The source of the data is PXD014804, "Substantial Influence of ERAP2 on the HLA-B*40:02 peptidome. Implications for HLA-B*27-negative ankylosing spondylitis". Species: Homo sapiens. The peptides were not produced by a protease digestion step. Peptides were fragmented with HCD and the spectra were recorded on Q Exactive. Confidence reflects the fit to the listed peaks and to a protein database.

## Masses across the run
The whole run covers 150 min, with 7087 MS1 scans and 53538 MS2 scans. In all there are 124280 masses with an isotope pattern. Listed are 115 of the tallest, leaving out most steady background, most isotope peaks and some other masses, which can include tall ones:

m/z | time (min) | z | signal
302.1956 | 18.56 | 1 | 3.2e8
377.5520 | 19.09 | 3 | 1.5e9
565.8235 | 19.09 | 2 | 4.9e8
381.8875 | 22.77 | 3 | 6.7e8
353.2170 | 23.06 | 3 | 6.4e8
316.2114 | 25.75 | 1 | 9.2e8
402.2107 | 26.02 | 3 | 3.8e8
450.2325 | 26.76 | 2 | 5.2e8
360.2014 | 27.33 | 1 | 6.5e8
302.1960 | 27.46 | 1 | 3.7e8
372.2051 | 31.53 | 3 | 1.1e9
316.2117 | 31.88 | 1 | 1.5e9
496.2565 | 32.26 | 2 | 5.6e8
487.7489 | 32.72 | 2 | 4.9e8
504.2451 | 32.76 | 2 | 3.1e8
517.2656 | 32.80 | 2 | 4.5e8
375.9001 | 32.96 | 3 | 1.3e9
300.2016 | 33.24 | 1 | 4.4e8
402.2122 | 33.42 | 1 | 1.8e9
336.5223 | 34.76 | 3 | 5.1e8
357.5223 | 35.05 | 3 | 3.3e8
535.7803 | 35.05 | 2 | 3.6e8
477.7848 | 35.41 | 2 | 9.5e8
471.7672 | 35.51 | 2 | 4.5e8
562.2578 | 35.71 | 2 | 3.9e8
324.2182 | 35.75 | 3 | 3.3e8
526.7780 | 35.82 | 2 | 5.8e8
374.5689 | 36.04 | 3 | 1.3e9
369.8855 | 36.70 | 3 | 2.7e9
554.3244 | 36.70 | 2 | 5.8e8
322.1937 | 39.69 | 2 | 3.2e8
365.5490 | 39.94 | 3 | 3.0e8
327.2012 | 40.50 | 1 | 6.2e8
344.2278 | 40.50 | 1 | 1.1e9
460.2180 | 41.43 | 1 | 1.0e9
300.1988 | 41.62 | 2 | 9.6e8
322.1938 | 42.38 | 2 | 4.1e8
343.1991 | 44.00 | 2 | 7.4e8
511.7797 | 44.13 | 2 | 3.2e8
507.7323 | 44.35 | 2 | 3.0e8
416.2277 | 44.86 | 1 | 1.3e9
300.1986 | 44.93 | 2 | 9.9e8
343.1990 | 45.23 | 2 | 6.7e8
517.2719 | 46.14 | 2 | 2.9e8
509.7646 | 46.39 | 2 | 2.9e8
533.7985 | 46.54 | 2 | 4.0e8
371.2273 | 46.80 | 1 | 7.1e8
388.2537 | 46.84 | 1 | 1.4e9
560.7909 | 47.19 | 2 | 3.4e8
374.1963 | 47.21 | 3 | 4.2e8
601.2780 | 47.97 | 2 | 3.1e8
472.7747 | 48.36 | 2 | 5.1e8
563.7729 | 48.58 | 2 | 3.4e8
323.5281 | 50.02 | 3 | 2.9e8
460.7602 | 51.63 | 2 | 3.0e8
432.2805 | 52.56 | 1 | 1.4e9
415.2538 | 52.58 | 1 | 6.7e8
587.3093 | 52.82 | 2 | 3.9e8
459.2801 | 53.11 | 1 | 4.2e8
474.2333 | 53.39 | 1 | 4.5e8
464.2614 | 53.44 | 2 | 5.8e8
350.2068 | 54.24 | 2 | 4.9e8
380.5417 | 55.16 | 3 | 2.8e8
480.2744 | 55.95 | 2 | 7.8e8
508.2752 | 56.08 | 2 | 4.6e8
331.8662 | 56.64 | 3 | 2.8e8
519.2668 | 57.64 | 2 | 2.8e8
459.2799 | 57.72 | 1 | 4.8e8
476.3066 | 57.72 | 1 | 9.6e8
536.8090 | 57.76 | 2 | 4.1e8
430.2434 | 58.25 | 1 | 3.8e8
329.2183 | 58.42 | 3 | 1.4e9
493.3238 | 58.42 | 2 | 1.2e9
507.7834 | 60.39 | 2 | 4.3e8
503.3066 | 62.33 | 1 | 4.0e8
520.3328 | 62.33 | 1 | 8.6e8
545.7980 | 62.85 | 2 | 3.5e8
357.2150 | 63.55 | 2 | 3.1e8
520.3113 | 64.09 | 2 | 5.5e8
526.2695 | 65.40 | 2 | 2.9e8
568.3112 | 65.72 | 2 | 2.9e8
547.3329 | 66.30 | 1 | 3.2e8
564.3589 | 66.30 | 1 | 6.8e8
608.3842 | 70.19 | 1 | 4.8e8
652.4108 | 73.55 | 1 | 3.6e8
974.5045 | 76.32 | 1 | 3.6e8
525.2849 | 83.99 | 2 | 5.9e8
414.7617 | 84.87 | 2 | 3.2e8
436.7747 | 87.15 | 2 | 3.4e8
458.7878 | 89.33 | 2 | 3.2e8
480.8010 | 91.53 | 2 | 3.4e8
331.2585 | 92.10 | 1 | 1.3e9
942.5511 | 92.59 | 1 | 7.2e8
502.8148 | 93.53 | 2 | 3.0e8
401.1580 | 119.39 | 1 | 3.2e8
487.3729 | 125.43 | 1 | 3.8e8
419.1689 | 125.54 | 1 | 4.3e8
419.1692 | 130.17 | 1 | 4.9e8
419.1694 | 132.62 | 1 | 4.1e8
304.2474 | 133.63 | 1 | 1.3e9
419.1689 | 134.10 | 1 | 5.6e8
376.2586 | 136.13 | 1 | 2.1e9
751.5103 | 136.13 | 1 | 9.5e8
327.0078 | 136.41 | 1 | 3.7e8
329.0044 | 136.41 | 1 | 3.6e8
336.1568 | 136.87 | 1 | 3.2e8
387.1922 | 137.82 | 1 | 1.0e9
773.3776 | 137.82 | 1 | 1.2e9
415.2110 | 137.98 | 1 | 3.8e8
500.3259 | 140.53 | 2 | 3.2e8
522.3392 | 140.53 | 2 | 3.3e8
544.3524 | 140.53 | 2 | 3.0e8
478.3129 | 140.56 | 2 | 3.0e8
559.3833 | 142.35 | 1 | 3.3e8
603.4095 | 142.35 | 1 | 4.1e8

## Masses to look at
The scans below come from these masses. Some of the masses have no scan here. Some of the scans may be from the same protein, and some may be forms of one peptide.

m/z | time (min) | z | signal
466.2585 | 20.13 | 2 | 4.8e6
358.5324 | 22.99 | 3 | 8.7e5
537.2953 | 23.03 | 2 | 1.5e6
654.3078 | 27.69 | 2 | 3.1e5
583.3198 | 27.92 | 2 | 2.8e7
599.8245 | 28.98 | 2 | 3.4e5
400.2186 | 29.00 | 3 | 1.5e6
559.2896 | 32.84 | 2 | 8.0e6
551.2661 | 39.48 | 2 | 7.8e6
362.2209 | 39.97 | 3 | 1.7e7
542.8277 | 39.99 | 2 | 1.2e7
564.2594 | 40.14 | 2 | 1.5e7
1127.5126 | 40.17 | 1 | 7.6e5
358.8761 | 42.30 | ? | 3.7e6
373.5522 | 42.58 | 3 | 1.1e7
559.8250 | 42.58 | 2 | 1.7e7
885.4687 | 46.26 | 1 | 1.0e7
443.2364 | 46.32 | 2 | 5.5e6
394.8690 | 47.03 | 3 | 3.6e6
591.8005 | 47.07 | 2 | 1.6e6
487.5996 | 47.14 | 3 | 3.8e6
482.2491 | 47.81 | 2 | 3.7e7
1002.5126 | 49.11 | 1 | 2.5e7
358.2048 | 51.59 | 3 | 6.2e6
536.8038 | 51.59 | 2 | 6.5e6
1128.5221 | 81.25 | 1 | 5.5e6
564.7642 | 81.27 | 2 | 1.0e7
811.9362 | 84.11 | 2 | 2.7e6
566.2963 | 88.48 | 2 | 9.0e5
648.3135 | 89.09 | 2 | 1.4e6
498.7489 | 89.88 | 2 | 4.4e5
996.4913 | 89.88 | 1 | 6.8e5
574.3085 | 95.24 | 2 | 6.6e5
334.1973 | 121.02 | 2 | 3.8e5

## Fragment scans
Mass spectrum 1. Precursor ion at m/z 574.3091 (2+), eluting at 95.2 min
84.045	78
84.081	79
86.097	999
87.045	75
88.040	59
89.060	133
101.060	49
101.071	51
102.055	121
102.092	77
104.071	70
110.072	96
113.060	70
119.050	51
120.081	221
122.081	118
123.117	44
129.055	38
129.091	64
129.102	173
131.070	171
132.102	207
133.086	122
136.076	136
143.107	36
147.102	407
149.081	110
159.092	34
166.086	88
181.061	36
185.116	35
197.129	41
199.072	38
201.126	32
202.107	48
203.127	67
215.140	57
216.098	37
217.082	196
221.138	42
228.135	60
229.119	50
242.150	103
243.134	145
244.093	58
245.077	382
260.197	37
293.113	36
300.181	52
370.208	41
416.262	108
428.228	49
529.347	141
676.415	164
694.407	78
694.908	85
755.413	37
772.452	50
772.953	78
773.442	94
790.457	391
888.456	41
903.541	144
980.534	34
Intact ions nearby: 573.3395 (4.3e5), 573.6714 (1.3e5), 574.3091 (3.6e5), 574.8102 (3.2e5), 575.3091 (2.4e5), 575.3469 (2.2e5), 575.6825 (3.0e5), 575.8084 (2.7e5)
Call: DEINFLRQL 0.99
From: Keratin, type II cytoskeletal 8 (KRT8, P05787) (or a close relative)
Annotation:
84.045	78	imm(E-H2O)
84.081	79	none
86.097	999	imm(L/I)
87.045	75	none
88.040	59	a1+
89.060	133	none
101.060	49	none
101.071	51	imm(Q)
102.055	121	imm(E)
102.092	77	none
104.071	70	none
110.072	96	none
113.060	70	none
119.050	51	none
120.081	221	imm(F)
122.081	118	none
123.117	44	none
129.055	38	none
129.091	64	none
129.102	173	none
131.070	171	none
132.102	207	y1+
133.086	122	none
136.076	136	none
143.107	36	none
147.102	407	none
149.081	110	none
159.092	34	none
166.086	88	none
181.061	36	none
185.116	35	none
197.129	41	none
199.072	38	none
201.126	32	none
202.107	48	none
203.127	67	none
215.140	57	none
216.098	37	none
217.082	196	a2+
221.138	42	none
228.135	60	int. IN
229.119	50	none
242.150	103	y2-H2O+
243.134	145	y2-NH3+
244.093	58	none
245.077	382	b2+
260.197	37	none
293.113	36	none
300.181	52	none
370.208	41	none
416.262	108	y3+
428.228	49	none
529.347	141	y4+
676.415	164	y5+
694.407	78	none
694.908	85	none
755.413	37	none
772.452	50	none
772.953	78	none
773.442	94	none
790.457	391	y6+
888.456	41	b7+
903.541	144	y7+
980.534	34	none

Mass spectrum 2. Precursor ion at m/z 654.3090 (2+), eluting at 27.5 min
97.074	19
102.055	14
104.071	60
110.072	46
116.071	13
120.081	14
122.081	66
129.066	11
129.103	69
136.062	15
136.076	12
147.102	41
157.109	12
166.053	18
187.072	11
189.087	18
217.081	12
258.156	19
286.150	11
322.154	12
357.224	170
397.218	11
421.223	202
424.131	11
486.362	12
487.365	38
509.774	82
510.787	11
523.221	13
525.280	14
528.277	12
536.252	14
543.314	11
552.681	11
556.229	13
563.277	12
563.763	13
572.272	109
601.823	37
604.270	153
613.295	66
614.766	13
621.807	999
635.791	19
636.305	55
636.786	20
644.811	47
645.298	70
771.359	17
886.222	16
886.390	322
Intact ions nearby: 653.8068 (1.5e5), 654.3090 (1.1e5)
Call: unknown

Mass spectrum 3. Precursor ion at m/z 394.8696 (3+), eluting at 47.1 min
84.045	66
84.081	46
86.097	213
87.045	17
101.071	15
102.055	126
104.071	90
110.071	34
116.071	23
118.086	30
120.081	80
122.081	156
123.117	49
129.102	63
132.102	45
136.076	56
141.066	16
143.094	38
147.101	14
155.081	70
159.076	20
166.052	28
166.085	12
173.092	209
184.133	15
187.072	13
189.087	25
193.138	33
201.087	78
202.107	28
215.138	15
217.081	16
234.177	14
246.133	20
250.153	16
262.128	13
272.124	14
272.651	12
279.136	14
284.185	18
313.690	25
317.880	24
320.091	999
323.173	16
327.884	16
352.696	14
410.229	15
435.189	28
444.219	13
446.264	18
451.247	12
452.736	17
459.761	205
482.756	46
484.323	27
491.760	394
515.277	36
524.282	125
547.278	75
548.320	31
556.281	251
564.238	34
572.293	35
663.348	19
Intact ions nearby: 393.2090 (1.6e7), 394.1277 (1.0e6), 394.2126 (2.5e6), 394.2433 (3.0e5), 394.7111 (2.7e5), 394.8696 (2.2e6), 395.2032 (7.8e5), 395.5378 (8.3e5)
Call: AEYRDIRLM(+15.99) 0.99
From: Proteasome activator complex subunit 1 (PSME1, Q06323)
Annotation:
84.045	66	imm(E-H2O)
84.081	46	none
86.097	213	imm(L/I)
87.045	17	none
101.071	15	none
102.055	126	imm(E)
104.071	90	none
110.071	34	none
116.071	23	none
118.086	30	none
120.081	80	none
122.081	156	none
123.117	49	none
129.102	63	none
132.102	45	none
136.076	56	imm(Y)
141.066	16	none
143.094	38	none
147.101	14	none
155.081	70	none
159.076	20	none
166.052	28	y1+
166.085	12	none
173.092	209	a2+
184.133	15	none
187.072	13	none
189.087	25	none
193.138	33	none
201.087	78	b2+
202.107	28	none
215.138	15	y2-CH4SO+
217.081	16	none
234.177	14	none
246.133	20	none
250.153	16	none
262.128	13	none
272.124	14	none
272.651	12	none
279.136	14	y2+
284.185	18	none
313.690	25	none
317.880	24	none
320.091	999	none
323.173	16	y5-H2O++
327.884	16	none
352.696	14	none
410.229	15	y6++
435.189	28	none
444.219	13	b7-NH3++
446.264	18	none
451.247	12	none
452.736	17	b7++
459.761	205	y7-CH4SO++
482.756	46	y7-H2O++
484.323	27	y4-CH4SO+
491.760	394	y7++
515.277	36	none
524.282	125	y8-CH4SO++
547.278	75	y8-H2O++
548.320	31	y4+
556.281	251	y8++
564.238	34	int. EYRD
572.293	35	none
663.348	19	y5+

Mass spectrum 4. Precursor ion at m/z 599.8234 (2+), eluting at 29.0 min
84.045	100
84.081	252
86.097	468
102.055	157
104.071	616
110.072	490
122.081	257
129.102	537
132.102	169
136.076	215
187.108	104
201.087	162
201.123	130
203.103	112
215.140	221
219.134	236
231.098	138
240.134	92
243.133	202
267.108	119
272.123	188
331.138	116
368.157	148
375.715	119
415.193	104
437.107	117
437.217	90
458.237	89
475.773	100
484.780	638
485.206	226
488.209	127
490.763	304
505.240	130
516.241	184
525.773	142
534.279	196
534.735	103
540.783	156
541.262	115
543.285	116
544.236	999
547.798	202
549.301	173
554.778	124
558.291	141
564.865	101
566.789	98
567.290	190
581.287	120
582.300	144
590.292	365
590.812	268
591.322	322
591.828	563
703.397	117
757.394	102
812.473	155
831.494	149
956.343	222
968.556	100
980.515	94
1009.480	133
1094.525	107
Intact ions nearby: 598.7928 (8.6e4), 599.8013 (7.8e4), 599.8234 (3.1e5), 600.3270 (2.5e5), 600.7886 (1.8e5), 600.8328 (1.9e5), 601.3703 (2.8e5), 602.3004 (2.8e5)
Call: TEHKNKLESL 0.99
From: BAR/IMD domain-containing adapter protein 2-like 1 (BAIAP2L1, Q9UHR4)
Annotation:
84.045	100	imm(E-H2O)
84.081	252	imm(K-NH3)
86.097	468	imm(L/I)
102.055	157	imm(E)
104.071	616	none
110.072	490	imm(H)
122.081	257	none
129.102	537	none
132.102	169	y1+
136.076	215	none
187.108	104	none
201.087	162	none
201.123	130	y2-H2O+
203.103	112	a2+
215.140	221	none
219.134	236	y2+
231.098	138	b2+
240.134	92	none
243.133	202	none
267.108	119	none
272.123	188	none
331.138	116	none
368.157	148	b3+
375.715	119	none
415.193	104	none
437.107	117	none
437.217	90	none
458.237	89	none
475.773	100	y8-H2O++
484.780	638	y8++
485.206	226	none
488.209	127	none
490.763	304	b8++
505.240	130	none
516.241	184	none
525.773	142	none
534.279	196	b9++
534.735	103	none
540.783	156	y9-NH3++
541.262	115	none
543.285	116	none
544.236	999	none
547.798	202	none
549.301	173	y9++
554.778	124	none
558.291	141	none
564.865	101	none
566.789	98	none
567.290	190	none
581.287	120	none
582.300	144	none
590.292	365	none
590.812	268	none
591.322	322	none
591.828	563	none
703.397	117	y6+
757.394	102	none
812.473	155	none
831.494	149	y7+
956.343	222	none
968.556	100	y8+
980.515	94	b8+
1009.480	133	none
1094.525	107	none

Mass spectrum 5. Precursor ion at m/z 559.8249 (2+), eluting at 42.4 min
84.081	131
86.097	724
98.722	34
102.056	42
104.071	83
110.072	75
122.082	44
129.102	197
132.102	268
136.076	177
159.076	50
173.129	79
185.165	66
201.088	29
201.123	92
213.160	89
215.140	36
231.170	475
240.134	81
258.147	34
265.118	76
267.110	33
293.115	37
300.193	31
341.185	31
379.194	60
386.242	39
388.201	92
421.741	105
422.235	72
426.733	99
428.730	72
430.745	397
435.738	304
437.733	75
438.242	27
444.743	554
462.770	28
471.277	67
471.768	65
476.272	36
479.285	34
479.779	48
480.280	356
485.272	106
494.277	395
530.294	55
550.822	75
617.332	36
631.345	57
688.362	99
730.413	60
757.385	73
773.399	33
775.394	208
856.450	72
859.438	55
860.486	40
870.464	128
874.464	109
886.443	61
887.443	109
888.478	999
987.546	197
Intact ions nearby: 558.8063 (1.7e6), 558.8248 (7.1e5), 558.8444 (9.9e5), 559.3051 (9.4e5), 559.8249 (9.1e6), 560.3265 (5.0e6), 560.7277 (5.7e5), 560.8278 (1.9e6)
Call: KEKGSSASLVL 0.99
From: Solute carrier family 25 member 3 (SLC25A3, Q00325)
Annotation:
84.081	131	imm(K-NH3)
86.097	724	imm(L/I)
98.722	34	none
102.056	42	imm(E)
104.071	83	none
110.072	75	none
122.082	44	none
129.102	197	none
132.102	268	y1+
136.076	177	none
159.076	50	int. SA
173.129	79	int. SL-CO
185.165	66	none
201.088	29	none
201.123	92	int. SL
213.160	89	y2-H2O+
215.140	36	none
231.170	475	y2+
240.134	81	b2-H2O+
258.147	34	b2+
265.118	76	none
267.110	33	none
293.115	37	none
300.193	31	int. SLV
341.185	31	none
379.194	60	b8-H2O++
386.242	39	b3+
388.201	92	b8++
421.741	105	none
422.235	72	none
426.733	99	none
428.730	72	none
430.745	397	none
435.738	304	b9-H2O++
437.733	75	none
438.242	27	none
444.743	554	b9++
462.770	28	none
471.277	67	none
471.768	65	none
476.272	36	none
479.285	34	none
479.779	48	none
480.280	356	none
485.272	106	b10-H2O++
494.277	395	b10++
530.294	55	b5+
550.822	75	precursor-H2O++
617.332	36	b6+
631.345	57	none
688.362	99	b7+
730.413	60	none
757.385	73	b8-H2O+
773.399	33	none
775.394	208	b8+
856.450	72	none
859.438	55	none
860.486	40	a9+
870.464	128	b9-H2O+
874.464	109	none
886.443	61	none
887.443	109	none
888.478	999	b9+
987.546	197	b10+

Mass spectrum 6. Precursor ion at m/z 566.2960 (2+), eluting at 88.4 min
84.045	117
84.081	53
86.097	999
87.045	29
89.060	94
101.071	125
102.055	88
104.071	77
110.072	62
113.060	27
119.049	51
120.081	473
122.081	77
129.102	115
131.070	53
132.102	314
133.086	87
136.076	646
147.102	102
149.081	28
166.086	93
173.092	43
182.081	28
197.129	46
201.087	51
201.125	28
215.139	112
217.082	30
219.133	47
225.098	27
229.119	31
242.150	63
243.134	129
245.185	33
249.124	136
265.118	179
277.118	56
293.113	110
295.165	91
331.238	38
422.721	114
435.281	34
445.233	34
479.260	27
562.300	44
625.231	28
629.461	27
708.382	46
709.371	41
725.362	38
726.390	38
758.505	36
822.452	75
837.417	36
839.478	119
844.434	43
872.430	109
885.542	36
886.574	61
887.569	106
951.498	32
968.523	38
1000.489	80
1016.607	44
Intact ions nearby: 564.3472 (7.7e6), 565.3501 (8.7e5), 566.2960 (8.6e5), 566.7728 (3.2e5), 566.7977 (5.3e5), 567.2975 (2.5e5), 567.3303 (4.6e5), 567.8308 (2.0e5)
Call: YELRYFQI 0.99
From: Large ribosomal subunit protein eL22 (RPL22, P35268) (or a close relative)
Annotation:
84.045	117	imm(E-H2O)
84.081	53	none
86.097	999	imm(L/I)
87.045	29	none
89.060	94	none
101.071	125	imm(Q)
102.055	88	imm(E)
104.071	77	none
110.072	62	none
113.060	27	none
119.049	51	none
120.081	473	imm(F)
122.081	77	none
129.102	115	none
131.070	53	none
132.102	314	y1+
133.086	87	none
136.076	646	imm(Y)
147.102	102	none
149.081	28	none
166.086	93	none
173.092	43	none
182.081	28	none
197.129	46	none
201.087	51	none
201.125	28	none
215.139	112	none
217.082	30	none
219.133	47	none
225.098	27	none
229.119	31	none
242.150	63	y2-H2O+
243.134	129	y2-NH3+
245.185	33	none
249.124	136	none
265.118	179	a2+
277.118	56	none
293.113	110	b2+
295.165	91	none
331.238	38	none
422.721	114	none
435.281	34	none
445.233	34	none
479.260	27	none
562.300	44	b4+
625.231	28	none
629.461	27	none
708.382	46	none
709.371	41	y5-NH3+
725.362	38	b5+
726.390	38	y5+
758.505	36	none
822.452	75	y6-NH3+
837.417	36	none
839.478	119	y6+
844.434	43	a6+
872.430	109	b6+
885.542	36	none
886.574	61	none
887.569	106	none
951.498	32	y7-NH3+
968.523	38	y7+
1000.489	80	b7+
1016.607	44	none

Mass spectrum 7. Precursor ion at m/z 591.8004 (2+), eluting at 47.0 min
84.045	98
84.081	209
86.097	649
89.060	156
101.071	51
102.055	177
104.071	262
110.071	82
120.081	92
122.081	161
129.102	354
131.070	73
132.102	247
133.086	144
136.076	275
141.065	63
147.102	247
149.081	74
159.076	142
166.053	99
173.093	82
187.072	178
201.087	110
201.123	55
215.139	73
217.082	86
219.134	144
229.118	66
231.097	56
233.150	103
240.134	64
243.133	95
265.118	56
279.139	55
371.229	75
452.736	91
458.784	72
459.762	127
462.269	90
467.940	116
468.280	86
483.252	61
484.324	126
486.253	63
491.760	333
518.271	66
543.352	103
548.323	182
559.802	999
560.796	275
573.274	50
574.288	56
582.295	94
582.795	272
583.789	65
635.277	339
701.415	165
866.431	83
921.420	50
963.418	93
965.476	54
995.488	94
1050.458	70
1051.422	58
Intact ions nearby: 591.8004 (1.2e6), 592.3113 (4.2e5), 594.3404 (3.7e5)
Same neutral mass as scan 3, in a different charge state and at about the same time. Recurring here: that scan's b2+, b7++, y1+, y2+, y4+ and y7++.
Call: AEYRDIRLM(+15.99) 0.90
From: Proteasome activator complex subunit 1 (PSME1, Q06323)
Annotation:
84.045	98	imm(E-H2O)
84.081	209	none
86.097	649	imm(L/I)
89.060	156	none
101.071	51	none
102.055	177	imm(E)
104.071	262	none
110.071	82	none
120.081	92	none
122.081	161	none
129.102	354	none
131.070	73	none
132.102	247	none
133.086	144	none
136.076	275	imm(Y)
141.065	63	none
147.102	247	none
149.081	74	none
159.076	142	none
166.053	99	y1+
173.093	82	a2+
187.072	178	none
201.087	110	b2+
201.123	55	none
215.139	73	y2-CH4SO+
217.082	86	none
219.134	144	none
229.118	66	none
231.097	56	none
233.150	103	none
240.134	64	none
243.133	95	none
265.118	56	none
279.139	55	y2+
371.229	75	none
452.736	91	b7++
458.784	72	none
459.762	127	y7-CH4SO++
462.269	90	none
467.940	116	none
468.280	86	none
483.252	61	y7-NH3++
484.324	126	y4-CH4SO+
486.253	63	none
491.760	333	y7++
518.271	66	none
543.352	103	none
548.323	182	y4+
559.802	999	precursor-CH4SO++
560.796	275	none
573.274	50	none
574.288	56	none
582.295	94	none
582.795	272	precursor-H2O++
583.789	65	none
635.277	339	b5+
701.415	165	none
866.431	83	none
921.420	50	none
963.418	93	none
965.476	54	none
995.488	94	none
1050.458	70	none
1051.422	58	none

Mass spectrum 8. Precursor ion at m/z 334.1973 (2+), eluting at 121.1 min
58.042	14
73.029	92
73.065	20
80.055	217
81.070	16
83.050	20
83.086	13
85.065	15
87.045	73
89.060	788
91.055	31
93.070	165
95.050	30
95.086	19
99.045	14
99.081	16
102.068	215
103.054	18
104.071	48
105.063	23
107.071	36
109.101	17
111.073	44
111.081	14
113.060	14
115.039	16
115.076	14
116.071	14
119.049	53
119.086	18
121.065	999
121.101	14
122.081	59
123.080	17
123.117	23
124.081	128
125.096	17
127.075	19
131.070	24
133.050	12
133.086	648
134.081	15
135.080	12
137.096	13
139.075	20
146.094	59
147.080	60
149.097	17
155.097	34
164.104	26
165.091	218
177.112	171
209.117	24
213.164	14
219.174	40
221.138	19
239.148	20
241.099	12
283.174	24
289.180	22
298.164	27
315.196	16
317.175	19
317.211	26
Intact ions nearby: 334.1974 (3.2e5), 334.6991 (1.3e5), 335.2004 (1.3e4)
Call: none found

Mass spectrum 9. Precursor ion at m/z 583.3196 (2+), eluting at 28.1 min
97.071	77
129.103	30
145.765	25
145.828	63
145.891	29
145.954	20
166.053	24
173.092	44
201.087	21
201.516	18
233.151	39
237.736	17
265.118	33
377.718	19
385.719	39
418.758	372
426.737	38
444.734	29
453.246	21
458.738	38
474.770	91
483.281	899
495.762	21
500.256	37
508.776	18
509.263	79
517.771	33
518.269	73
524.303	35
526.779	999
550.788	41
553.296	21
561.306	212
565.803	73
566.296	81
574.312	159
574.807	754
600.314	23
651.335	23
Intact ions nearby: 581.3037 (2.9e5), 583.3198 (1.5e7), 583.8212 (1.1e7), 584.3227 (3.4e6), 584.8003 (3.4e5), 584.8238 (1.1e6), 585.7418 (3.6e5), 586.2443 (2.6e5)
Call: unknown

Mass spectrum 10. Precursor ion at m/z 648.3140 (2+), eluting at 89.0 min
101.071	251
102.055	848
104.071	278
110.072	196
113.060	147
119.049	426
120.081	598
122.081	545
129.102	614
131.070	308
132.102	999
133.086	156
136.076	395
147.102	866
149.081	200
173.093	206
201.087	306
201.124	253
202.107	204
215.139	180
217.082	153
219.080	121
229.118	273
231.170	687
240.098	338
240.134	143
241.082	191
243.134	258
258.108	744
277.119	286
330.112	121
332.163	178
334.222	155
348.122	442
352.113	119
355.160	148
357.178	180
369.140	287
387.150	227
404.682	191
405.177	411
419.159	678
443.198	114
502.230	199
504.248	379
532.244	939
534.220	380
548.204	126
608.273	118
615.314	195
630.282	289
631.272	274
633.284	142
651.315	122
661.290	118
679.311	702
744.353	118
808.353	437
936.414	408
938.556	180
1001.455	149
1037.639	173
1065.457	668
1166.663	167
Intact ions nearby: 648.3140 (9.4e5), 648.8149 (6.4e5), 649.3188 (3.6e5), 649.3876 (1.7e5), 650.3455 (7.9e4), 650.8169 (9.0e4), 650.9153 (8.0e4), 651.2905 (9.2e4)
Call: AEM(+15.99)ALFEQEVL 0.99
From: RNA-binding protein 42 (RBM42, Q9BTD8)
Annotation:
101.071	251	imm(Q)
102.055	848	imm(E)
104.071	278	none
110.072	196	none
113.060	147	none
119.049	426	none
120.081	598	imm(F)
122.081	545	none
129.102	614	none
131.070	308	none
132.102	999	y1+
133.086	156	none
136.076	395	none
147.102	866	none
149.081	200	none
173.093	206	a2+
201.087	306	b2+
201.124	253	none
202.107	204	none
215.139	180	none
217.082	153	none
219.080	121	none
229.118	273	none
231.170	687	y2+
240.098	338	none
240.134	143	none
241.082	191	none
243.134	258	none
258.108	744	none
277.119	286	none
330.112	121	b3-H2O+
332.163	178	int. M(+15.99)AL
334.222	155	none
348.122	442	b3+
352.113	119	none
355.160	148	b4-CH4SO+
357.178	180	int. QEV
369.140	287	int. EQE-H2O
387.150	227	int. EQE
404.682	191	none
405.177	411	int. FEQ
419.159	678	b4+
443.198	114	none
502.230	199	none
504.248	379	a5+
532.244	939	b5+
534.220	380	int. FEQE
548.204	126	none
608.273	118	none
615.314	195	b6-CH4SO+
630.282	289	none
631.272	274	none
633.284	142	none
651.315	122	a6+
661.290	118	none
679.311	702	b6+
744.353	118	b7-CH4SO+
808.353	437	b7+
936.414	408	b8+
938.556	180	none
1001.455	149	b9-CH4SO+
1037.639	173	none
1065.457	668	b9+
1166.663	167	none

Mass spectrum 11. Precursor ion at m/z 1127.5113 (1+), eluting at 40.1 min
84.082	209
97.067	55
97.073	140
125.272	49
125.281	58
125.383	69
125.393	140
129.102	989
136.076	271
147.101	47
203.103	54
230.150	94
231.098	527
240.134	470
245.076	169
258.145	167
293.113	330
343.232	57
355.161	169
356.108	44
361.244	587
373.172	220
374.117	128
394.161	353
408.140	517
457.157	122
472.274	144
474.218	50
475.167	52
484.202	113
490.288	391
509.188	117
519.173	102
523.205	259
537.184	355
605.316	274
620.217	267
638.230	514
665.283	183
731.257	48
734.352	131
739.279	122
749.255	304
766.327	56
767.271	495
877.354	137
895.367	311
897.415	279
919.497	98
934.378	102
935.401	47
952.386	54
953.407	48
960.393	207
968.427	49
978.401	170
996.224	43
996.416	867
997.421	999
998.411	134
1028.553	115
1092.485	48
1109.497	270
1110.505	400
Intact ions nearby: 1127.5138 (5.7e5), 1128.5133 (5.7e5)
Call: TEYEDEKTL 0.99
From: Angiogenic factor with G patch and FHA domains 1 (AGGF1, Q8N302)
Annotation:
84.082	209	imm(K-NH3)
97.067	55	none
97.073	140	none
125.272	49	none
125.281	58	none
125.383	69	none
125.393	140	none
129.102	989	none
136.076	271	imm(Y)
147.101	47	none
203.103	54	a2+
230.150	94	int. KT
231.098	527	b2+
240.134	470	int. EK-H2O
245.076	169	int. ED
258.145	167	int. EK
293.113	330	int. EY
343.232	57	y3-H2O+
355.161	169	int. DEK-H2O
356.108	44	int. EDE-H2O
361.244	587	y3+
373.172	220	int. DEK
374.117	128	int. EDE
394.161	353	b3+
408.140	517	int. YED
457.157	122	none
472.274	144	y4-H2O+
474.218	50	int. DEKT
475.167	52	none
484.202	113	none
490.288	391	y4+
509.188	117	none
519.173	102	none
523.205	259	b4+
537.184	355	int. EYED
605.316	274	y5+
620.217	267	b5-H2O+
638.230	514	b5+
665.283	183	none
731.257	48	none
734.352	131	y6+
739.279	122	a6+
749.255	304	b6-H2O+
766.327	56	none
767.271	495	b6+
877.354	137	b7-H2O+
895.367	311	b7+
897.415	279	y7+
919.497	98	none
934.378	102	none
935.401	47	none
952.386	54	none
953.407	48	none
960.393	207	none
968.427	49	a8+
978.401	170	b8-H2O+
996.224	43	none
996.416	867	b8+
997.421	999	b8+ 13C
998.411	134	none
1028.553	115	none
1092.485	48	none
1109.497	270	precursor-H2O+
1110.505	400	none

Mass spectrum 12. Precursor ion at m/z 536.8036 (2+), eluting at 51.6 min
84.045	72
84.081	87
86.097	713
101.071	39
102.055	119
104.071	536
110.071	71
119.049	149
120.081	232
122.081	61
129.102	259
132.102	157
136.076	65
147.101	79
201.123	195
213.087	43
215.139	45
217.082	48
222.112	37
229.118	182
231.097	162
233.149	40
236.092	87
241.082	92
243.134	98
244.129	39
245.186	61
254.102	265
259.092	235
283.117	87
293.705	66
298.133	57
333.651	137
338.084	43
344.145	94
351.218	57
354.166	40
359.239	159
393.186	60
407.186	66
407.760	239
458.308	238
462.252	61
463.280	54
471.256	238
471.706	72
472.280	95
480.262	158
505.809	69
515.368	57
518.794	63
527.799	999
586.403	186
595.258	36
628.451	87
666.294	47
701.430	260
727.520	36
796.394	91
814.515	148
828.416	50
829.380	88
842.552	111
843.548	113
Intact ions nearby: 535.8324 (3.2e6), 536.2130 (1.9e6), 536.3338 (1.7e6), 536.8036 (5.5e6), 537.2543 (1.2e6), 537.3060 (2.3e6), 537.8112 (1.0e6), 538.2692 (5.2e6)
Call: EELDKVARL 0.99
From: Carboxypeptidase A4 (CPA4, Q9UI42)
Annotation:
84.045	72	imm(E-H2O)
84.081	87	imm(K-NH3)
86.097	713	imm(L/I)
101.071	39	none
102.055	119	a1+
104.071	536	none
110.071	71	none
119.049	149	none
120.081	232	none
122.081	61	none
129.102	259	none
132.102	157	y1+
136.076	65	none
147.101	79	none
201.123	195	none
213.087	43	none
215.139	45	int. EL-CO
217.082	48	none
222.112	37	none
229.118	182	none
231.097	162	a2+
233.149	40	none
236.092	87	none
241.082	92	b2-H2O+
243.134	98	int. EL
244.129	39	int. DK
245.186	61	none
254.102	265	none
259.092	235	b2+
283.117	87	none
293.705	66	y5++
298.133	57	none
333.651	137	none
338.084	43	none
344.145	94	none
351.218	57	y6++
354.166	40	b3-H2O+
359.239	159	y3+
393.186	60	none
407.186	66	none
407.760	239	y7++
458.308	238	y4+
462.252	61	b8-H2O++
463.280	54	y8-H2O++
471.256	238	b8++
471.706	72	none
472.280	95	y8++
480.262	158	none
505.809	69	none
515.368	57	none
518.794	63	none
527.799	999	precursor-H2O++
586.403	186	y5+
595.258	36	none
628.451	87	none
666.294	47	none
701.430	260	y6+
727.520	36	none
796.394	91	none
814.515	148	y7+
828.416	50	none
829.380	88	none
842.552	111	none
843.548	113	none
Probably co-isolated: VEDVIVRKL, charge 2, m/z 535.83; its peaks: b2+ 229.118; b3+ 344.145; y4+ 515.368; y5+ 628.451; y6+ 727.520

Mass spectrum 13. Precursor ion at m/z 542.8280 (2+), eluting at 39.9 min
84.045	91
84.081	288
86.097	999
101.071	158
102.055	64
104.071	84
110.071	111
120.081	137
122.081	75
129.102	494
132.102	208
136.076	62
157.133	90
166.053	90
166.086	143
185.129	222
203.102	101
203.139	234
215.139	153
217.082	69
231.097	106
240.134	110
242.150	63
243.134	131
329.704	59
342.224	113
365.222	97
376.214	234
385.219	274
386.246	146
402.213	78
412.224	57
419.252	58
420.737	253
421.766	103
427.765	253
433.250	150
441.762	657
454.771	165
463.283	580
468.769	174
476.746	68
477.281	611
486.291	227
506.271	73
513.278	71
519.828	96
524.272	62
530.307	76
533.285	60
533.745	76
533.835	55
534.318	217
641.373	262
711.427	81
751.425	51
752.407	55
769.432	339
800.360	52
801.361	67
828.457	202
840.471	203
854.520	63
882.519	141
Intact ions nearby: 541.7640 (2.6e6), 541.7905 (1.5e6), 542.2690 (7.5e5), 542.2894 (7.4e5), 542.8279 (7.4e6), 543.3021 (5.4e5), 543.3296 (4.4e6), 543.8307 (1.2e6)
Call: IERNKQLAL 0.99
From: TIMELESS-interacting protein (TIPIN, Q9BVW5)
Annotation:
84.045	91	imm(E-H2O)
84.081	288	imm(K-NH3)
86.097	999	imm(L/I)
101.071	158	imm(Q)
102.055	64	imm(E)
104.071	84	none
110.071	111	none
120.081	137	none
122.081	75	none
129.102	494	none
132.102	208	y1+
136.076	62	none
157.133	90	none
166.053	90	none
166.086	143	none
185.129	222	y2-H2O+
203.102	101	none
203.139	234	y2+
215.139	153	a2+
217.082	69	none
231.097	106	none
240.134	110	none
242.150	63	int. QL
243.134	131	b2+
329.704	59	none
342.224	113	none
365.222	97	none
376.214	234	b6-H2O++
385.219	274	b6++
386.246	146	none
402.213	78	none
412.224	57	none
419.252	58	none
420.737	253	none
421.766	103	y7++
427.765	253	none
433.250	150	b7-NH3++
441.762	657	b7++
454.771	165	none
463.283	580	none
468.769	174	b8-NH3++
476.746	68	none
477.281	611	b8++
486.291	227	y8++
506.271	73	none
513.278	71	b4+
519.828	96	none
524.272	62	none
530.307	76	none
533.285	60	none
533.745	76	none
533.835	55	none
534.318	217	precursor-NH3++
641.373	262	b5+
711.427	81	none
751.425	51	b6-H2O+
752.407	55	b6-NH3+
769.432	339	b6+
800.360	52	none
801.361	67	none
828.457	202	none
840.471	203	none
854.520	63	a7+
882.519	141	b7+

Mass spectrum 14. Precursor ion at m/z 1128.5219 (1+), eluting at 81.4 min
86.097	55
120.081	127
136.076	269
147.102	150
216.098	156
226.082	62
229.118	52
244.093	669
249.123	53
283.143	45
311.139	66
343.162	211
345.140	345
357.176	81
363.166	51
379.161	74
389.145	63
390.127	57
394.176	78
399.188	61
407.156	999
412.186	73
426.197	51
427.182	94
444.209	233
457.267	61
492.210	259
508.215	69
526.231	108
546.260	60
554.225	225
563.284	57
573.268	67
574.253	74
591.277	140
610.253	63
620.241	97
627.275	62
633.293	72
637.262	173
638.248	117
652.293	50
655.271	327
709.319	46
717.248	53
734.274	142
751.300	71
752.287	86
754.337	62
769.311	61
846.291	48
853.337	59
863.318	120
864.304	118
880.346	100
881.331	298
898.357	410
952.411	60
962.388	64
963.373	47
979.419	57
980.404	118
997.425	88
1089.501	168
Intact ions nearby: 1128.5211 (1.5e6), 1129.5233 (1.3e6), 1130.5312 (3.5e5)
Call: NEYFTNEVL 0.99
From: Nucleosome assembly protein 1-like 1 (NAP1L1, P55209)
Annotation:
86.097	55	imm(L/I)
120.081	127	imm(F)
136.076	269	imm(Y)
147.102	150	none
216.098	156	a2+
226.082	62	none
229.118	52	int. EV
244.093	669	b2+
249.123	53	int. FT
283.143	45	int. YF-CO
311.139	66	int. YF
343.162	211	int. NEV
345.140	345	int. TNE
357.176	81	none
363.166	51	int. FTN
379.161	74	a3+
389.145	63	none
390.127	57	none
394.176	78	int. YFT-H2O
399.188	61	none
407.156	999	b3+
412.186	73	int. YFT
426.197	51	none
427.182	94	none
444.209	233	int. TNEV
457.267	61	none
492.210	259	int. FTNE
508.215	69	none
526.231	108	a4+
546.260	60	none
554.225	225	b4+
563.284	57	none
573.268	67	none
574.253	74	none
591.277	140	none
610.253	63	none
620.241	97	none
627.275	62	a5+
633.293	72	none
637.262	173	b5-H2O+
638.248	117	b5-NH3+
652.293	50	none
655.271	327	b5+
709.319	46	none
717.248	53	none
734.274	142	none
751.300	71	b6-H2O+
752.287	86	b6-NH3+
754.337	62	none
769.311	61	b6+
846.291	48	none
853.337	59	none
863.318	120	none
864.304	118	none
880.346	100	b7-H2O+
881.331	298	b7-NH3+
898.357	410	b7+
952.411	60	none
962.388	64	none
963.373	47	none
979.419	57	b8-H2O+
980.404	118	b8-NH3+
997.425	88	b8+
1089.501	168	none

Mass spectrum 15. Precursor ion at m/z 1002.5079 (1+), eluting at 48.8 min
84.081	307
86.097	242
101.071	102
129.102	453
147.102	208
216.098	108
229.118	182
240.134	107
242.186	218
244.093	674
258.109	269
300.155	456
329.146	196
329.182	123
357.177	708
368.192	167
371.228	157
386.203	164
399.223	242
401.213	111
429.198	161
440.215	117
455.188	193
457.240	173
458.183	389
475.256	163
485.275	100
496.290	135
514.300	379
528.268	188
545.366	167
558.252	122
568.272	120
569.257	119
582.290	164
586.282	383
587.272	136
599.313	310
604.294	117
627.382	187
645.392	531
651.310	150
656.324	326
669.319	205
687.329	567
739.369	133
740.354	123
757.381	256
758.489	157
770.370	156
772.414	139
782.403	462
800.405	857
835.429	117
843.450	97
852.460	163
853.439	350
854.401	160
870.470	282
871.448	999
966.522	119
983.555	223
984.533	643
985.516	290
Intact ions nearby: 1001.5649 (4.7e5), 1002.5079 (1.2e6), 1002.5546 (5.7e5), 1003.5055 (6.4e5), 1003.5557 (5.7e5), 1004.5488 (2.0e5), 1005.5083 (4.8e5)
Call: VEAVEQNTL 0.99
From: SH3 domain-binding glutamic acid-rich-like protein 3 (SH3BGRL3, Q9H299)
Annotation:
84.081	307	none
86.097	242	imm(L/I)
101.071	102	imm(Q)
129.102	453	none
147.102	208	none
216.098	108	none
229.118	182	b2+
240.134	107	none
242.186	218	none
244.093	674	none
258.109	269	none
300.155	456	b3+
329.146	196	none
329.182	123	y3-H2O+
357.177	708	none
368.192	167	none
371.228	157	a4+
386.203	164	none
399.223	242	b4+
401.213	111	none
429.198	161	none
440.215	117	none
455.188	193	none
457.240	173	y4-H2O+
458.183	389	none
475.256	163	y4+
485.275	100	none
496.290	135	none
514.300	379	none
528.268	188	b5+
545.366	167	none
558.252	122	none
568.272	120	none
569.257	119	none
582.290	164	none
586.282	383	y5-H2O+
587.272	136	y5-NH3+
599.313	310	none
604.294	117	y5+
627.382	187	none
645.392	531	none
651.310	150	none
656.324	326	b6+
669.319	205	none
687.329	567	none
739.369	133	none
740.354	123	none
757.381	256	none
758.489	157	none
770.370	156	b7+
772.414	139	none
782.403	462	none
800.405	857	none
835.429	117	none
843.450	97	none
852.460	163	none
853.439	350	none
854.401	160	none
870.470	282	none
871.448	999	none
966.522	119	none
983.555	223	none
984.533	643	none
985.516	290	none

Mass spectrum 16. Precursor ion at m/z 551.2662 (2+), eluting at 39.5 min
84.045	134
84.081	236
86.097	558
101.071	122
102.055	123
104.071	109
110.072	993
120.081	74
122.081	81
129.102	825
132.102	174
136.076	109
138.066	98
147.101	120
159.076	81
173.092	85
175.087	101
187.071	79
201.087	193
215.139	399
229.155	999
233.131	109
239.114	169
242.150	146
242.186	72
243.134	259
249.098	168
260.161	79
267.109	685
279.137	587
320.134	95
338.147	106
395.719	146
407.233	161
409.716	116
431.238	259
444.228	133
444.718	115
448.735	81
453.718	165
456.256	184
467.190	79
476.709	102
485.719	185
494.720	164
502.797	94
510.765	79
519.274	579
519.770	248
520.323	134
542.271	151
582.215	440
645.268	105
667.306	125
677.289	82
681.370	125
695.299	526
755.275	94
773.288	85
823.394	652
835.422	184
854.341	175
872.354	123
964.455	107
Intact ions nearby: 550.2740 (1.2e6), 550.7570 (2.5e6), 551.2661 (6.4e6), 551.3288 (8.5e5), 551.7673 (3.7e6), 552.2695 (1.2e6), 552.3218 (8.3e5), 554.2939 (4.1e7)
Call: HEAEDLKM(+15.99)L 0.99
From: TIMELESS-interacting protein (TIPIN, Q9BVW5)
Annotation:
84.045	134	imm(E-H2O)
84.081	236	imm(K-NH3)
86.097	558	imm(L/I)
101.071	122	none
102.055	123	imm(E)
104.071	109	none
110.072	993	imm(H)
120.081	74	none
122.081	81	none
129.102	825	none
132.102	174	y1+
136.076	109	none
138.066	98	none
147.101	120	none
159.076	81	none
173.092	85	int. EA-CO
175.087	101	none
187.071	79	none
201.087	193	int. EA
215.139	399	y2-CH4SO+
229.155	999	none
233.131	109	none
239.114	169	a2+
242.150	146	none
242.186	72	int. LK
243.134	259	none
249.098	168	b2-H2O+
260.161	79	none
267.109	685	b2+
279.137	587	y2+
320.134	95	b3-H2O+
338.147	106	b3+
395.719	146	none
407.233	161	y3+
409.716	116	none
431.238	259	none
444.228	133	none
444.718	115	none
448.735	81	none
453.718	165	none
456.256	184	none
467.190	79	b4+
476.709	102	b8-H2O++
485.719	185	b8++
494.720	164	none
502.797	94	none
510.765	79	none
519.274	579	none
519.770	248	none
520.323	134	none
542.271	151	none
582.215	440	b5+
645.268	105	none
667.306	125	a6+
677.289	82	b6-H2O+
681.370	125	none
695.299	526	b6+
755.275	94	none
773.288	85	none
823.394	652	b7+
835.422	184	y7+
854.341	175	none
872.354	123	none
964.455	107	none

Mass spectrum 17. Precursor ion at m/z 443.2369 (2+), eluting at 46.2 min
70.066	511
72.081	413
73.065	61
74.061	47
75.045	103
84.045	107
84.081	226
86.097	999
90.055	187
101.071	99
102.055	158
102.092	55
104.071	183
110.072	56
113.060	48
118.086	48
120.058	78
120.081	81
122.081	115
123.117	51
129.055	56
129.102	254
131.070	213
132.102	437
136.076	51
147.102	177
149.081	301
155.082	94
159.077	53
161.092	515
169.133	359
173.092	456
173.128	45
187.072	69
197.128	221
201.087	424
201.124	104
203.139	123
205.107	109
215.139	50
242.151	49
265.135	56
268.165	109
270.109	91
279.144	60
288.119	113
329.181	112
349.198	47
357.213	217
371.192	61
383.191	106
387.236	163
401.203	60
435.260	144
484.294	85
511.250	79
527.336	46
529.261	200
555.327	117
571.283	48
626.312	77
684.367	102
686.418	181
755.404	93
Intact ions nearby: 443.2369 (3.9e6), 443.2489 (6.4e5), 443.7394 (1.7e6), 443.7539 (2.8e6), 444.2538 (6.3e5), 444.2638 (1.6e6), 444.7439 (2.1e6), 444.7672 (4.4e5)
Call: AESLQPVAA 0.99
From: Biorientation of chromosomes in cell division protein 1-like 1 (BOD1L1, Q8NFC6)
Annotation:
70.066	511	imm(P)
72.081	413	imm(V)
73.065	61	none
74.061	47	none
75.045	103	none
84.045	107	imm(E-H2O)
84.081	226	none
86.097	999	imm(L/I)
90.055	187	y1+
101.071	99	imm(Q)
102.055	158	imm(E)
102.092	55	none
104.071	183	none
110.072	56	none
113.060	48	none
118.086	48	none
120.058	78	none
120.081	81	none
122.081	115	none
123.117	51	none
129.055	56	none
129.102	254	none
131.070	213	none
132.102	437	none
136.076	51	none
147.102	177	none
149.081	301	none
155.082	94	none
159.077	53	none
161.092	515	y2+
169.133	359	int. PV-CO
173.092	456	a2+
173.128	45	int. SL-CO
187.072	69	none
197.128	221	int. PV
201.087	424	b2+
201.124	104	int. SL
203.139	123	none
205.107	109	none
215.139	50	none
242.151	49	y3-H2O+
265.135	56	none
268.165	109	int. PVA
270.109	91	b3-H2O+
279.144	60	none
288.119	113	b3+
329.181	112	int. SLQ
349.198	47	none
357.213	217	y4+
371.192	61	none
383.191	106	b4-H2O+
387.236	163	none
401.203	60	b4+
435.260	144	none
484.294	85	none
511.250	79	b5-H2O+
527.336	46	none
529.261	200	b5+
555.327	117	none
571.283	48	none
626.312	77	b6+
684.367	102	none
686.418	181	none
755.404	93	none

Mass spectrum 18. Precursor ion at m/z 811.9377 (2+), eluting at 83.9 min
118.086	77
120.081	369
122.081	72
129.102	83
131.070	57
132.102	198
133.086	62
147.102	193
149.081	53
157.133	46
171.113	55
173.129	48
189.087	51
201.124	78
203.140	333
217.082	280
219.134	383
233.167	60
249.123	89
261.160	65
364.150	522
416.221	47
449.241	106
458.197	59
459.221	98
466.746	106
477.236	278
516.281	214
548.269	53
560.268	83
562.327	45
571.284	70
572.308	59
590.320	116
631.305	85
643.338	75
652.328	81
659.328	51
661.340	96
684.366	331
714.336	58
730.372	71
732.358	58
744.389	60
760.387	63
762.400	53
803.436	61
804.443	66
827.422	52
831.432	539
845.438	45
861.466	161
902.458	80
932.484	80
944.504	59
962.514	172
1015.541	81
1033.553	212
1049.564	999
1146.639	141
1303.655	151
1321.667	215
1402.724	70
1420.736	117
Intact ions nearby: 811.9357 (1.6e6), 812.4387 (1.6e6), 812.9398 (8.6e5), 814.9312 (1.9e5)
Call: SEFILATGSADKTVAL 0.99
From: Histone-binding protein RBBP4 (RBBP4, Q09028) (or a close relative)
Annotation:
118.086	77	none
120.081	369	imm(F)
122.081	72	none
129.102	83	none
131.070	57	none
132.102	198	y1+
133.086	62	none
147.102	193	none
149.081	53	none
157.133	46	none
171.113	55	int. VA
173.129	48	int. TV-CO
189.087	51	a2+
201.124	78	int. TV
203.140	333	y2+
217.082	280	b2+
219.134	383	none
233.167	60	int. FI-CO
249.123	89	none
261.160	65	int. FI
364.150	522	b3+
416.221	47	none
449.241	106	a4+
458.197	59	none
459.221	98	b4-H2O+
466.746	106	none
477.236	278	b4+
516.281	214	none
548.269	53	none
560.268	83	none
562.327	45	a5+
571.284	70	none
572.308	59	b5-H2O+
590.320	116	b5+
631.305	85	none
643.338	75	b6-H2O+
652.328	81	b13-H2O++
659.328	51	none
661.340	96	b13++
684.366	331	none
714.336	58	none
730.372	71	none
732.358	58	none
744.389	60	b7-H2O+
760.387	63	none
762.400	53	b7+
803.436	61	none
804.443	66	y8+
827.422	52	none
831.432	539	none
845.438	45	none
861.466	161	y9+
902.458	80	none
932.484	80	none
944.504	59	y10-H2O+
962.514	172	y10+
1015.541	81	y11-H2O+
1033.553	212	y11+
1049.564	999	none
1146.639	141	y12+
1303.655	151	b13-H2O+
1321.667	215	b13+
1402.724	70	b14-H2O+
1420.736	117	b14+

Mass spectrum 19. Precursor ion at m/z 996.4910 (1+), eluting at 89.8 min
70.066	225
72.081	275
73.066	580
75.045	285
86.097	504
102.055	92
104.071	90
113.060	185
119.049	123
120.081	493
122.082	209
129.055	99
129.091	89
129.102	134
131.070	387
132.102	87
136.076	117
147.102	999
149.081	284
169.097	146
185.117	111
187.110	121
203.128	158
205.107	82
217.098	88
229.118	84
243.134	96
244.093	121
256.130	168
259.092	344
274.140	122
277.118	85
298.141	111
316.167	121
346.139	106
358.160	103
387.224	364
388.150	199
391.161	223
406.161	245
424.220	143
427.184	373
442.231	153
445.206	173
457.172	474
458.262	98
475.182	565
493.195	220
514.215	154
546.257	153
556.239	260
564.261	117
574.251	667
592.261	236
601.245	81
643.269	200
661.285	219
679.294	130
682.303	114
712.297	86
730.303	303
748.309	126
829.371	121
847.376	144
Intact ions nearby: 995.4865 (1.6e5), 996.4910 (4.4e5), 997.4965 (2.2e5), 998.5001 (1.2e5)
Call: EEFSVSSVL 0.99
From: Serine/threonine-protein kinase MRCK alpha (CDC42BPA, Q5VT25)
Annotation:
70.066	225	none
72.081	275	imm(V)
73.066	580	none
75.045	285	none
86.097	504	imm(L/I)
102.055	92	a1+
104.071	90	none
113.060	185	none
119.049	123	none
120.081	493	imm(F)
122.082	209	none
129.055	99	none
129.091	89	none
129.102	134	none
131.070	387	none
132.102	87	y1+
136.076	117	none
147.102	999	none
149.081	284	none
169.097	146	none
185.117	111	none
187.110	121	none
203.128	158	none
205.107	82	none
217.098	88	none
229.118	84	none
243.134	96	none
244.093	121	none
256.130	168	int. SVS-H2O
259.092	344	b2+
274.140	122	int. SVS
277.118	85	none
298.141	111	none
316.167	121	none
346.139	106	none
358.160	103	none
387.224	364	y4-H2O+
388.150	199	none
391.161	223	none
406.161	245	b3+
424.220	143	none
427.184	373	none
442.231	153	none
445.206	173	none
457.172	474	none
458.262	98	none
475.182	565	b4-H2O+
493.195	220	b4+
514.215	154	none
546.257	153	none
556.239	260	none
564.261	117	none
574.251	667	b5-H2O+
592.261	236	b5+
601.245	81	none
643.269	200	none
661.285	219	b6-H2O+
679.294	130	b6+
682.303	114	none
712.297	86	none
730.303	303	none
748.309	126	b7-H2O+
829.371	121	none
847.376	144	b8-H2O+

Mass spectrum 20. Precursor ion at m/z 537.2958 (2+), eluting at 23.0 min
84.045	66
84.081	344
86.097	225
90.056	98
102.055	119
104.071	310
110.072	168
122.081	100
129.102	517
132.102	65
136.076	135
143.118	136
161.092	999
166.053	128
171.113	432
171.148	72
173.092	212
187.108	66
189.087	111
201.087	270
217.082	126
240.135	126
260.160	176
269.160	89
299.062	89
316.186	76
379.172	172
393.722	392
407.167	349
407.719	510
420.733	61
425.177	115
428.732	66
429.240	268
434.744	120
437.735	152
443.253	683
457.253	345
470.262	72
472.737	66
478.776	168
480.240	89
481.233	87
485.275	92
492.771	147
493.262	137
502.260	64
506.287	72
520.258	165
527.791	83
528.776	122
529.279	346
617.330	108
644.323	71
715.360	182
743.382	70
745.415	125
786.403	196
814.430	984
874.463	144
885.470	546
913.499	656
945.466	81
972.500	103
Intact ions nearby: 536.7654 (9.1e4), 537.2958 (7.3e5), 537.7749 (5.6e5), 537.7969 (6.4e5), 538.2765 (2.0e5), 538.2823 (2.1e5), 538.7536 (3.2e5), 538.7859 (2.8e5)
Call: KEKEEAVVAA 0.99
From: RNA-binding protein 42 (RBM42, Q9BTD8)
Annotation:
84.045	66	imm(E-H2O)
84.081	344	imm(K-NH3)
86.097	225	none
90.056	98	y1+
102.055	119	imm(E)
104.071	310	none
110.072	168	none
122.081	100	none
129.102	517	none
132.102	65	none
136.076	135	none
143.118	136	none
161.092	999	y2+
166.053	128	none
171.113	432	none
171.148	72	none
173.092	212	none
187.108	66	none
189.087	111	none
201.087	270	none
217.082	126	none
240.135	126	b2-H2O+
260.160	176	y3+
269.160	89	none
299.062	89	none
316.186	76	none
379.172	172	none
393.722	392	none
407.167	349	none
407.719	510	b7++
420.733	61	none
425.177	115	none
428.732	66	none
429.240	268	none
434.744	120	none
437.735	152	none
443.253	683	none
457.253	345	b8++
470.262	72	none
472.737	66	none
478.776	168	none
480.240	89	none
481.233	87	none
485.275	92	none
492.771	147	b9++
493.262	137	none
502.260	64	none
506.287	72	none
520.258	165	none
527.791	83	none
528.776	122	none
529.279	346	none
617.330	108	none
644.323	71	b5+
715.360	182	b6+
743.382	70	none
745.415	125	none
786.403	196	none
814.430	984	b7+
874.463	144	none
885.470	546	none
913.499	656	b8+
945.466	81	none
972.500	103	none

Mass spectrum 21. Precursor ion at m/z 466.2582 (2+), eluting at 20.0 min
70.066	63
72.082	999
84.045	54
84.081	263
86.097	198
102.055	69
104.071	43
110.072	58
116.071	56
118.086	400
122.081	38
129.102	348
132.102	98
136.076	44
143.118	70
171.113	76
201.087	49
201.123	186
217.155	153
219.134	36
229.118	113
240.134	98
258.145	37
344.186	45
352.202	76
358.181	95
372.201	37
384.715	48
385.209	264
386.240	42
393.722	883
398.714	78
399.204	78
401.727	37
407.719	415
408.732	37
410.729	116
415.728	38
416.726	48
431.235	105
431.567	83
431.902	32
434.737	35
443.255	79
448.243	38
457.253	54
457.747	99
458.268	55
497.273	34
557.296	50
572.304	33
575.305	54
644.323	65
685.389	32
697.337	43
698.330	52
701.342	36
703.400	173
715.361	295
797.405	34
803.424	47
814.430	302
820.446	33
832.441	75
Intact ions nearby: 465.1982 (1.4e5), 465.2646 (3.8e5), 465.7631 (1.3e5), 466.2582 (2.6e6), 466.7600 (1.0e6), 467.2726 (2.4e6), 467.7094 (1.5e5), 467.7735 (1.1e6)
Against scan 20, the neutral mass is about 142.08 Da lighter. Recurring here: that scan's b5+, b6+, b7+ and b7++. Shifted by that mass: that scan's y3+ to 118.086 (y1+ here).
Call: KEKEEAVV 0.95
From: RNA-binding protein 42 (RBM42, Q9BTD8)
Annotation:
70.066	63	none
72.082	999	imm(V)
84.045	54	imm(E-H2O)
84.081	263	imm(K-NH3)
86.097	198	none
102.055	69	imm(E)
104.071	43	none
110.072	58	none
116.071	56	none
118.086	400	y1+
122.081	38	none
129.102	348	none
132.102	98	none
136.076	44	none
143.118	70	int. AV-CO
171.113	76	int. AV
201.087	49	int. EA
201.123	186	none
217.155	153	y2+
219.134	36	none
229.118	113	none
240.134	98	b2-H2O+
258.145	37	b2+
344.186	45	none
352.202	76	none
358.181	95	b6++
372.201	37	none
384.715	48	none
385.209	264	none
386.240	42	b3+
393.722	883	none
398.714	78	b7-H2O++
399.204	78	b7-NH3++
401.727	37	none
407.719	415	b7++
408.732	37	none
410.729	116	none
415.728	38	none
416.726	48	none
431.235	105	none
431.567	83	none
431.902	32	none
434.737	35	none
443.255	79	none
448.243	38	none
457.253	54	precursor-H2O++
457.747	99	precursor-NH3++
458.268	55	none
497.273	34	b4-H2O+
557.296	50	none
572.304	33	none
575.305	54	none
644.323	65	b5+
685.389	32	none
697.337	43	none
698.330	52	b6-NH3+
701.342	36	none
703.400	173	none
715.361	295	b6+
797.405	34	b7-NH3+
803.424	47	none
814.430	302	b7+
820.446	33	none
832.441	75	none

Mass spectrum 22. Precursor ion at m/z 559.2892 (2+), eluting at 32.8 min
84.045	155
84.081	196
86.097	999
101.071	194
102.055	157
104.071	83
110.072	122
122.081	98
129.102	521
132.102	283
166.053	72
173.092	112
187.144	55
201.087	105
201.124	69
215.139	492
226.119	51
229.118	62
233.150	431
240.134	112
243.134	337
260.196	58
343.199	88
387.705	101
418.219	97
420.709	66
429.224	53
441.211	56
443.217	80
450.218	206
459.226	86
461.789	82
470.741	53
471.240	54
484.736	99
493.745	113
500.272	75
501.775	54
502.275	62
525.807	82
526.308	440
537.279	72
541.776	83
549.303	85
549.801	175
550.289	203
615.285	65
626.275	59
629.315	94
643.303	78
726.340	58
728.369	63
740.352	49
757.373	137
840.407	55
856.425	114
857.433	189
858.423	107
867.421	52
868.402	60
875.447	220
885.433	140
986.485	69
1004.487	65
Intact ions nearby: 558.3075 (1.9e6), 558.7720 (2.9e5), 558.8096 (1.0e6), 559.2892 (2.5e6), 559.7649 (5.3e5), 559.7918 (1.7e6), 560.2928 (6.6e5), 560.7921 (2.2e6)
Call: LEKEEQQTL 0.99
From: E3 ubiquitin-protein ligase TRIM38 (TRIM38, O00635)
Annotation:
84.045	155	imm(E-H2O)
84.081	196	imm(K-NH3)
86.097	999	imm(L/I)
101.071	194	imm(Q)
102.055	157	imm(E)
104.071	83	none
110.072	122	none
122.081	98	none
129.102	521	none
132.102	283	y1+
166.053	72	none
173.092	112	none
187.144	55	none
201.087	105	none
201.124	69	none
215.139	492	a2+
226.119	51	none
229.118	62	none
233.150	431	y2+
240.134	112	none
243.134	337	b2+
260.196	58	none
343.199	88	y3-H2O+
387.705	101	none
418.219	97	none
420.709	66	none
429.224	53	y7-H2O++
441.211	56	none
443.217	80	b7++
450.218	206	none
459.226	86	none
461.789	82	none
470.741	53	none
471.240	54	none
484.736	99	b8-H2O++
493.745	113	b8++
500.272	75	b4+
501.775	54	none
502.275	62	none
525.807	82	none
526.308	440	none
537.279	72	none
541.776	83	none
549.303	85	none
549.801	175	none
550.289	203	precursor-H2O++
615.285	65	none
626.275	59	none
629.315	94	b5+
643.303	78	none
726.340	58	none
728.369	63	none
740.352	49	b6-NH3+
757.373	137	b6+
840.407	55	none
856.425	114	none
857.433	189	y7-H2O+
858.423	107	y7-NH3+
867.421	52	b7-H2O+
868.402	60	b7-NH3+
875.447	220	y7+
885.433	140	b7+
986.485	69	b8+
1004.487	65	y8+

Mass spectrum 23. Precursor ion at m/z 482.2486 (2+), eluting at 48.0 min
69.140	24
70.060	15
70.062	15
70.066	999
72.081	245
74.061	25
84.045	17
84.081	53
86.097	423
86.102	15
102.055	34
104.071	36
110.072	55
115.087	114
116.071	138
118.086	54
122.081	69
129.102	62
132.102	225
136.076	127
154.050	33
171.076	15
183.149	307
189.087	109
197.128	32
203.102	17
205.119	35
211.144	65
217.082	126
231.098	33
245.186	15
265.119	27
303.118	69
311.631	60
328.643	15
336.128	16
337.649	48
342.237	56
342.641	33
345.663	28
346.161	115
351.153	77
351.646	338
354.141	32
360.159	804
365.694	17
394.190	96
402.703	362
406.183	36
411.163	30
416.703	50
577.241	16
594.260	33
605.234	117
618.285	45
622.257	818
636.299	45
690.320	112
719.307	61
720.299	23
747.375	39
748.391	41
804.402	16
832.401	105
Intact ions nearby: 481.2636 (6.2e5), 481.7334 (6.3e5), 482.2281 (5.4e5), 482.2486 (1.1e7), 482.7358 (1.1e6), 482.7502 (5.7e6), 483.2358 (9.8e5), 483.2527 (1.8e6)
Call: SEHGPNPIL 0.99
From: Histone deacetylase 7 (HDAC7, Q8WUI4)
Annotation:
69.140	24	none
70.060	15	none
70.062	15	none
70.066	999	imm(P)
72.081	245	none
74.061	25	none
84.045	17	imm(E-H2O)
84.081	53	none
86.097	423	imm(L/I)
86.102	15	none
102.055	34	imm(E)
104.071	36	none
110.072	55	imm(H)
115.087	114	none
116.071	138	none
118.086	54	none
122.081	69	none
129.102	62	none
132.102	225	y1+
136.076	127	none
154.050	33	none
171.076	15	none
183.149	307	int. PI-CO
189.087	109	a2+
197.128	32	none
203.102	17	none
205.119	35	none
211.144	65	int. PI
217.082	126	b2+
231.098	33	none
245.186	15	y2+
265.119	27	none
303.118	69	b6-NH3++
311.631	60	b6++
328.643	15	none
336.128	16	b3-H2O+
337.649	48	none
342.237	56	y3+
342.641	33	none
345.663	28	none
346.161	115	none
351.153	77	b7-H2O++
351.646	338	b7-NH3++
354.141	32	b3+
360.159	804	b7++
365.694	17	y7-NH3++
394.190	96	none
402.703	362	none
406.183	36	int. HGPN
411.163	30	b4+
416.703	50	b8++
577.241	16	none
594.260	33	a6+
605.234	117	b6-NH3+
618.285	45	none
622.257	818	b6+
636.299	45	none
690.320	112	none
719.307	61	b7+
720.299	23	none
747.375	39	none
748.391	41	none
804.402	16	a8+
832.401	105	b8+

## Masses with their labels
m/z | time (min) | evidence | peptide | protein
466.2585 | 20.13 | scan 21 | KEKEEAVV | RBM42
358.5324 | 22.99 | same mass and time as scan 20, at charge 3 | KEKEEAVVAA | RBM42
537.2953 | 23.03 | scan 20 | KEKEEAVVAA | RBM42
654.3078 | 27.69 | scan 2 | unassigned | -
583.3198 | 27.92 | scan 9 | unassigned | -
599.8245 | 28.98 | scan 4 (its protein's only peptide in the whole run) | TEHKNKLESL | BAIAP2L1 (rests on one peptide)
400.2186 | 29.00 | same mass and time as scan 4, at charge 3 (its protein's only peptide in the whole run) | TEHKNKLESL | BAIAP2L1 (rests on one peptide)
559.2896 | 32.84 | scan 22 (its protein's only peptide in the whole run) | LEKEEQQTL | TRIM38 (rests on one peptide)
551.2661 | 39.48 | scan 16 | HEAEDLKM(+15.99)L | TIPIN
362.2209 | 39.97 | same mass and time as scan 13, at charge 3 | IERNKQLAL | TIPIN
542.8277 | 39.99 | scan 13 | IERNKQLAL | TIPIN
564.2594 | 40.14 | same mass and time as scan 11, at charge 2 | TEYEDEKTL | AGGF1
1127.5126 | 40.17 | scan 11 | TEYEDEKTL | AGGF1
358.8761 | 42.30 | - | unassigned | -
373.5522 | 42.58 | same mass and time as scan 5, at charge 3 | KEKGSSASLVL | SLC25A3
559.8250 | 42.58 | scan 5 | KEKGSSASLVL | SLC25A3
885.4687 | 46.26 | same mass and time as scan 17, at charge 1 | AESLQPVAA | BOD1L1
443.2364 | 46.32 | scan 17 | AESLQPVAA | BOD1L1
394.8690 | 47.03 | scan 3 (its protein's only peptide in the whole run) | AEYRDIRLM(+15.99) | PSME1 (rests on one peptide)
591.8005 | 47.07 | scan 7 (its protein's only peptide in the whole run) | AEYRDIRLM(+15.99) | PSME1 (rests on one peptide)
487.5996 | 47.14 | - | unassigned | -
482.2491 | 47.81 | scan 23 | SEHGPNPIL | HDAC7
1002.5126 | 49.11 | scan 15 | VEAVEQNTL | SH3BGRL3
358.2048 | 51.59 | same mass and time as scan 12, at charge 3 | EELDKVARL | CPA4
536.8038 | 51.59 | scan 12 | EELDKVARL | CPA4
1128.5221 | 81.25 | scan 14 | NEYFTNEVL | NAP1L1
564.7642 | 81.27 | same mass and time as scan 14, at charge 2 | NEYFTNEVL | NAP1L1
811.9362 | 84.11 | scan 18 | SEFILATGSADKTVAL | RBBP4 (or a close relative)
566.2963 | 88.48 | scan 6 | YELRYFQI | RPL22 (or a close relative)
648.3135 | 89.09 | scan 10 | AEM(+15.99)ALFEQEVL | RBM42
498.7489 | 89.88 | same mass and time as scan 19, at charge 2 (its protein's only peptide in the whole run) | EEFSVSSVL | CDC42BPA (rests on one peptide)
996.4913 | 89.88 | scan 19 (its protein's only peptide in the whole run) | EEFSVSSVL | CDC42BPA (rests on one peptide)
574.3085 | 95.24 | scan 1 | DEINFLRQL | KRT8 (or a close relative)
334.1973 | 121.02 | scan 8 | unassigned | -

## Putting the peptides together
- Scans 10, 20 and 21: 3 peptides of RNA-binding protein 42 (RBM42, Q9BTD8). These scans cover residues 39-49 and 246-255 of its 480 residues.
- Scans 13 and 16: 2 peptides of TIMELESS-interacting protein (TIPIN, Q9BVW5). These scans cover residues 95-103 and 203-211 of its 301 residues.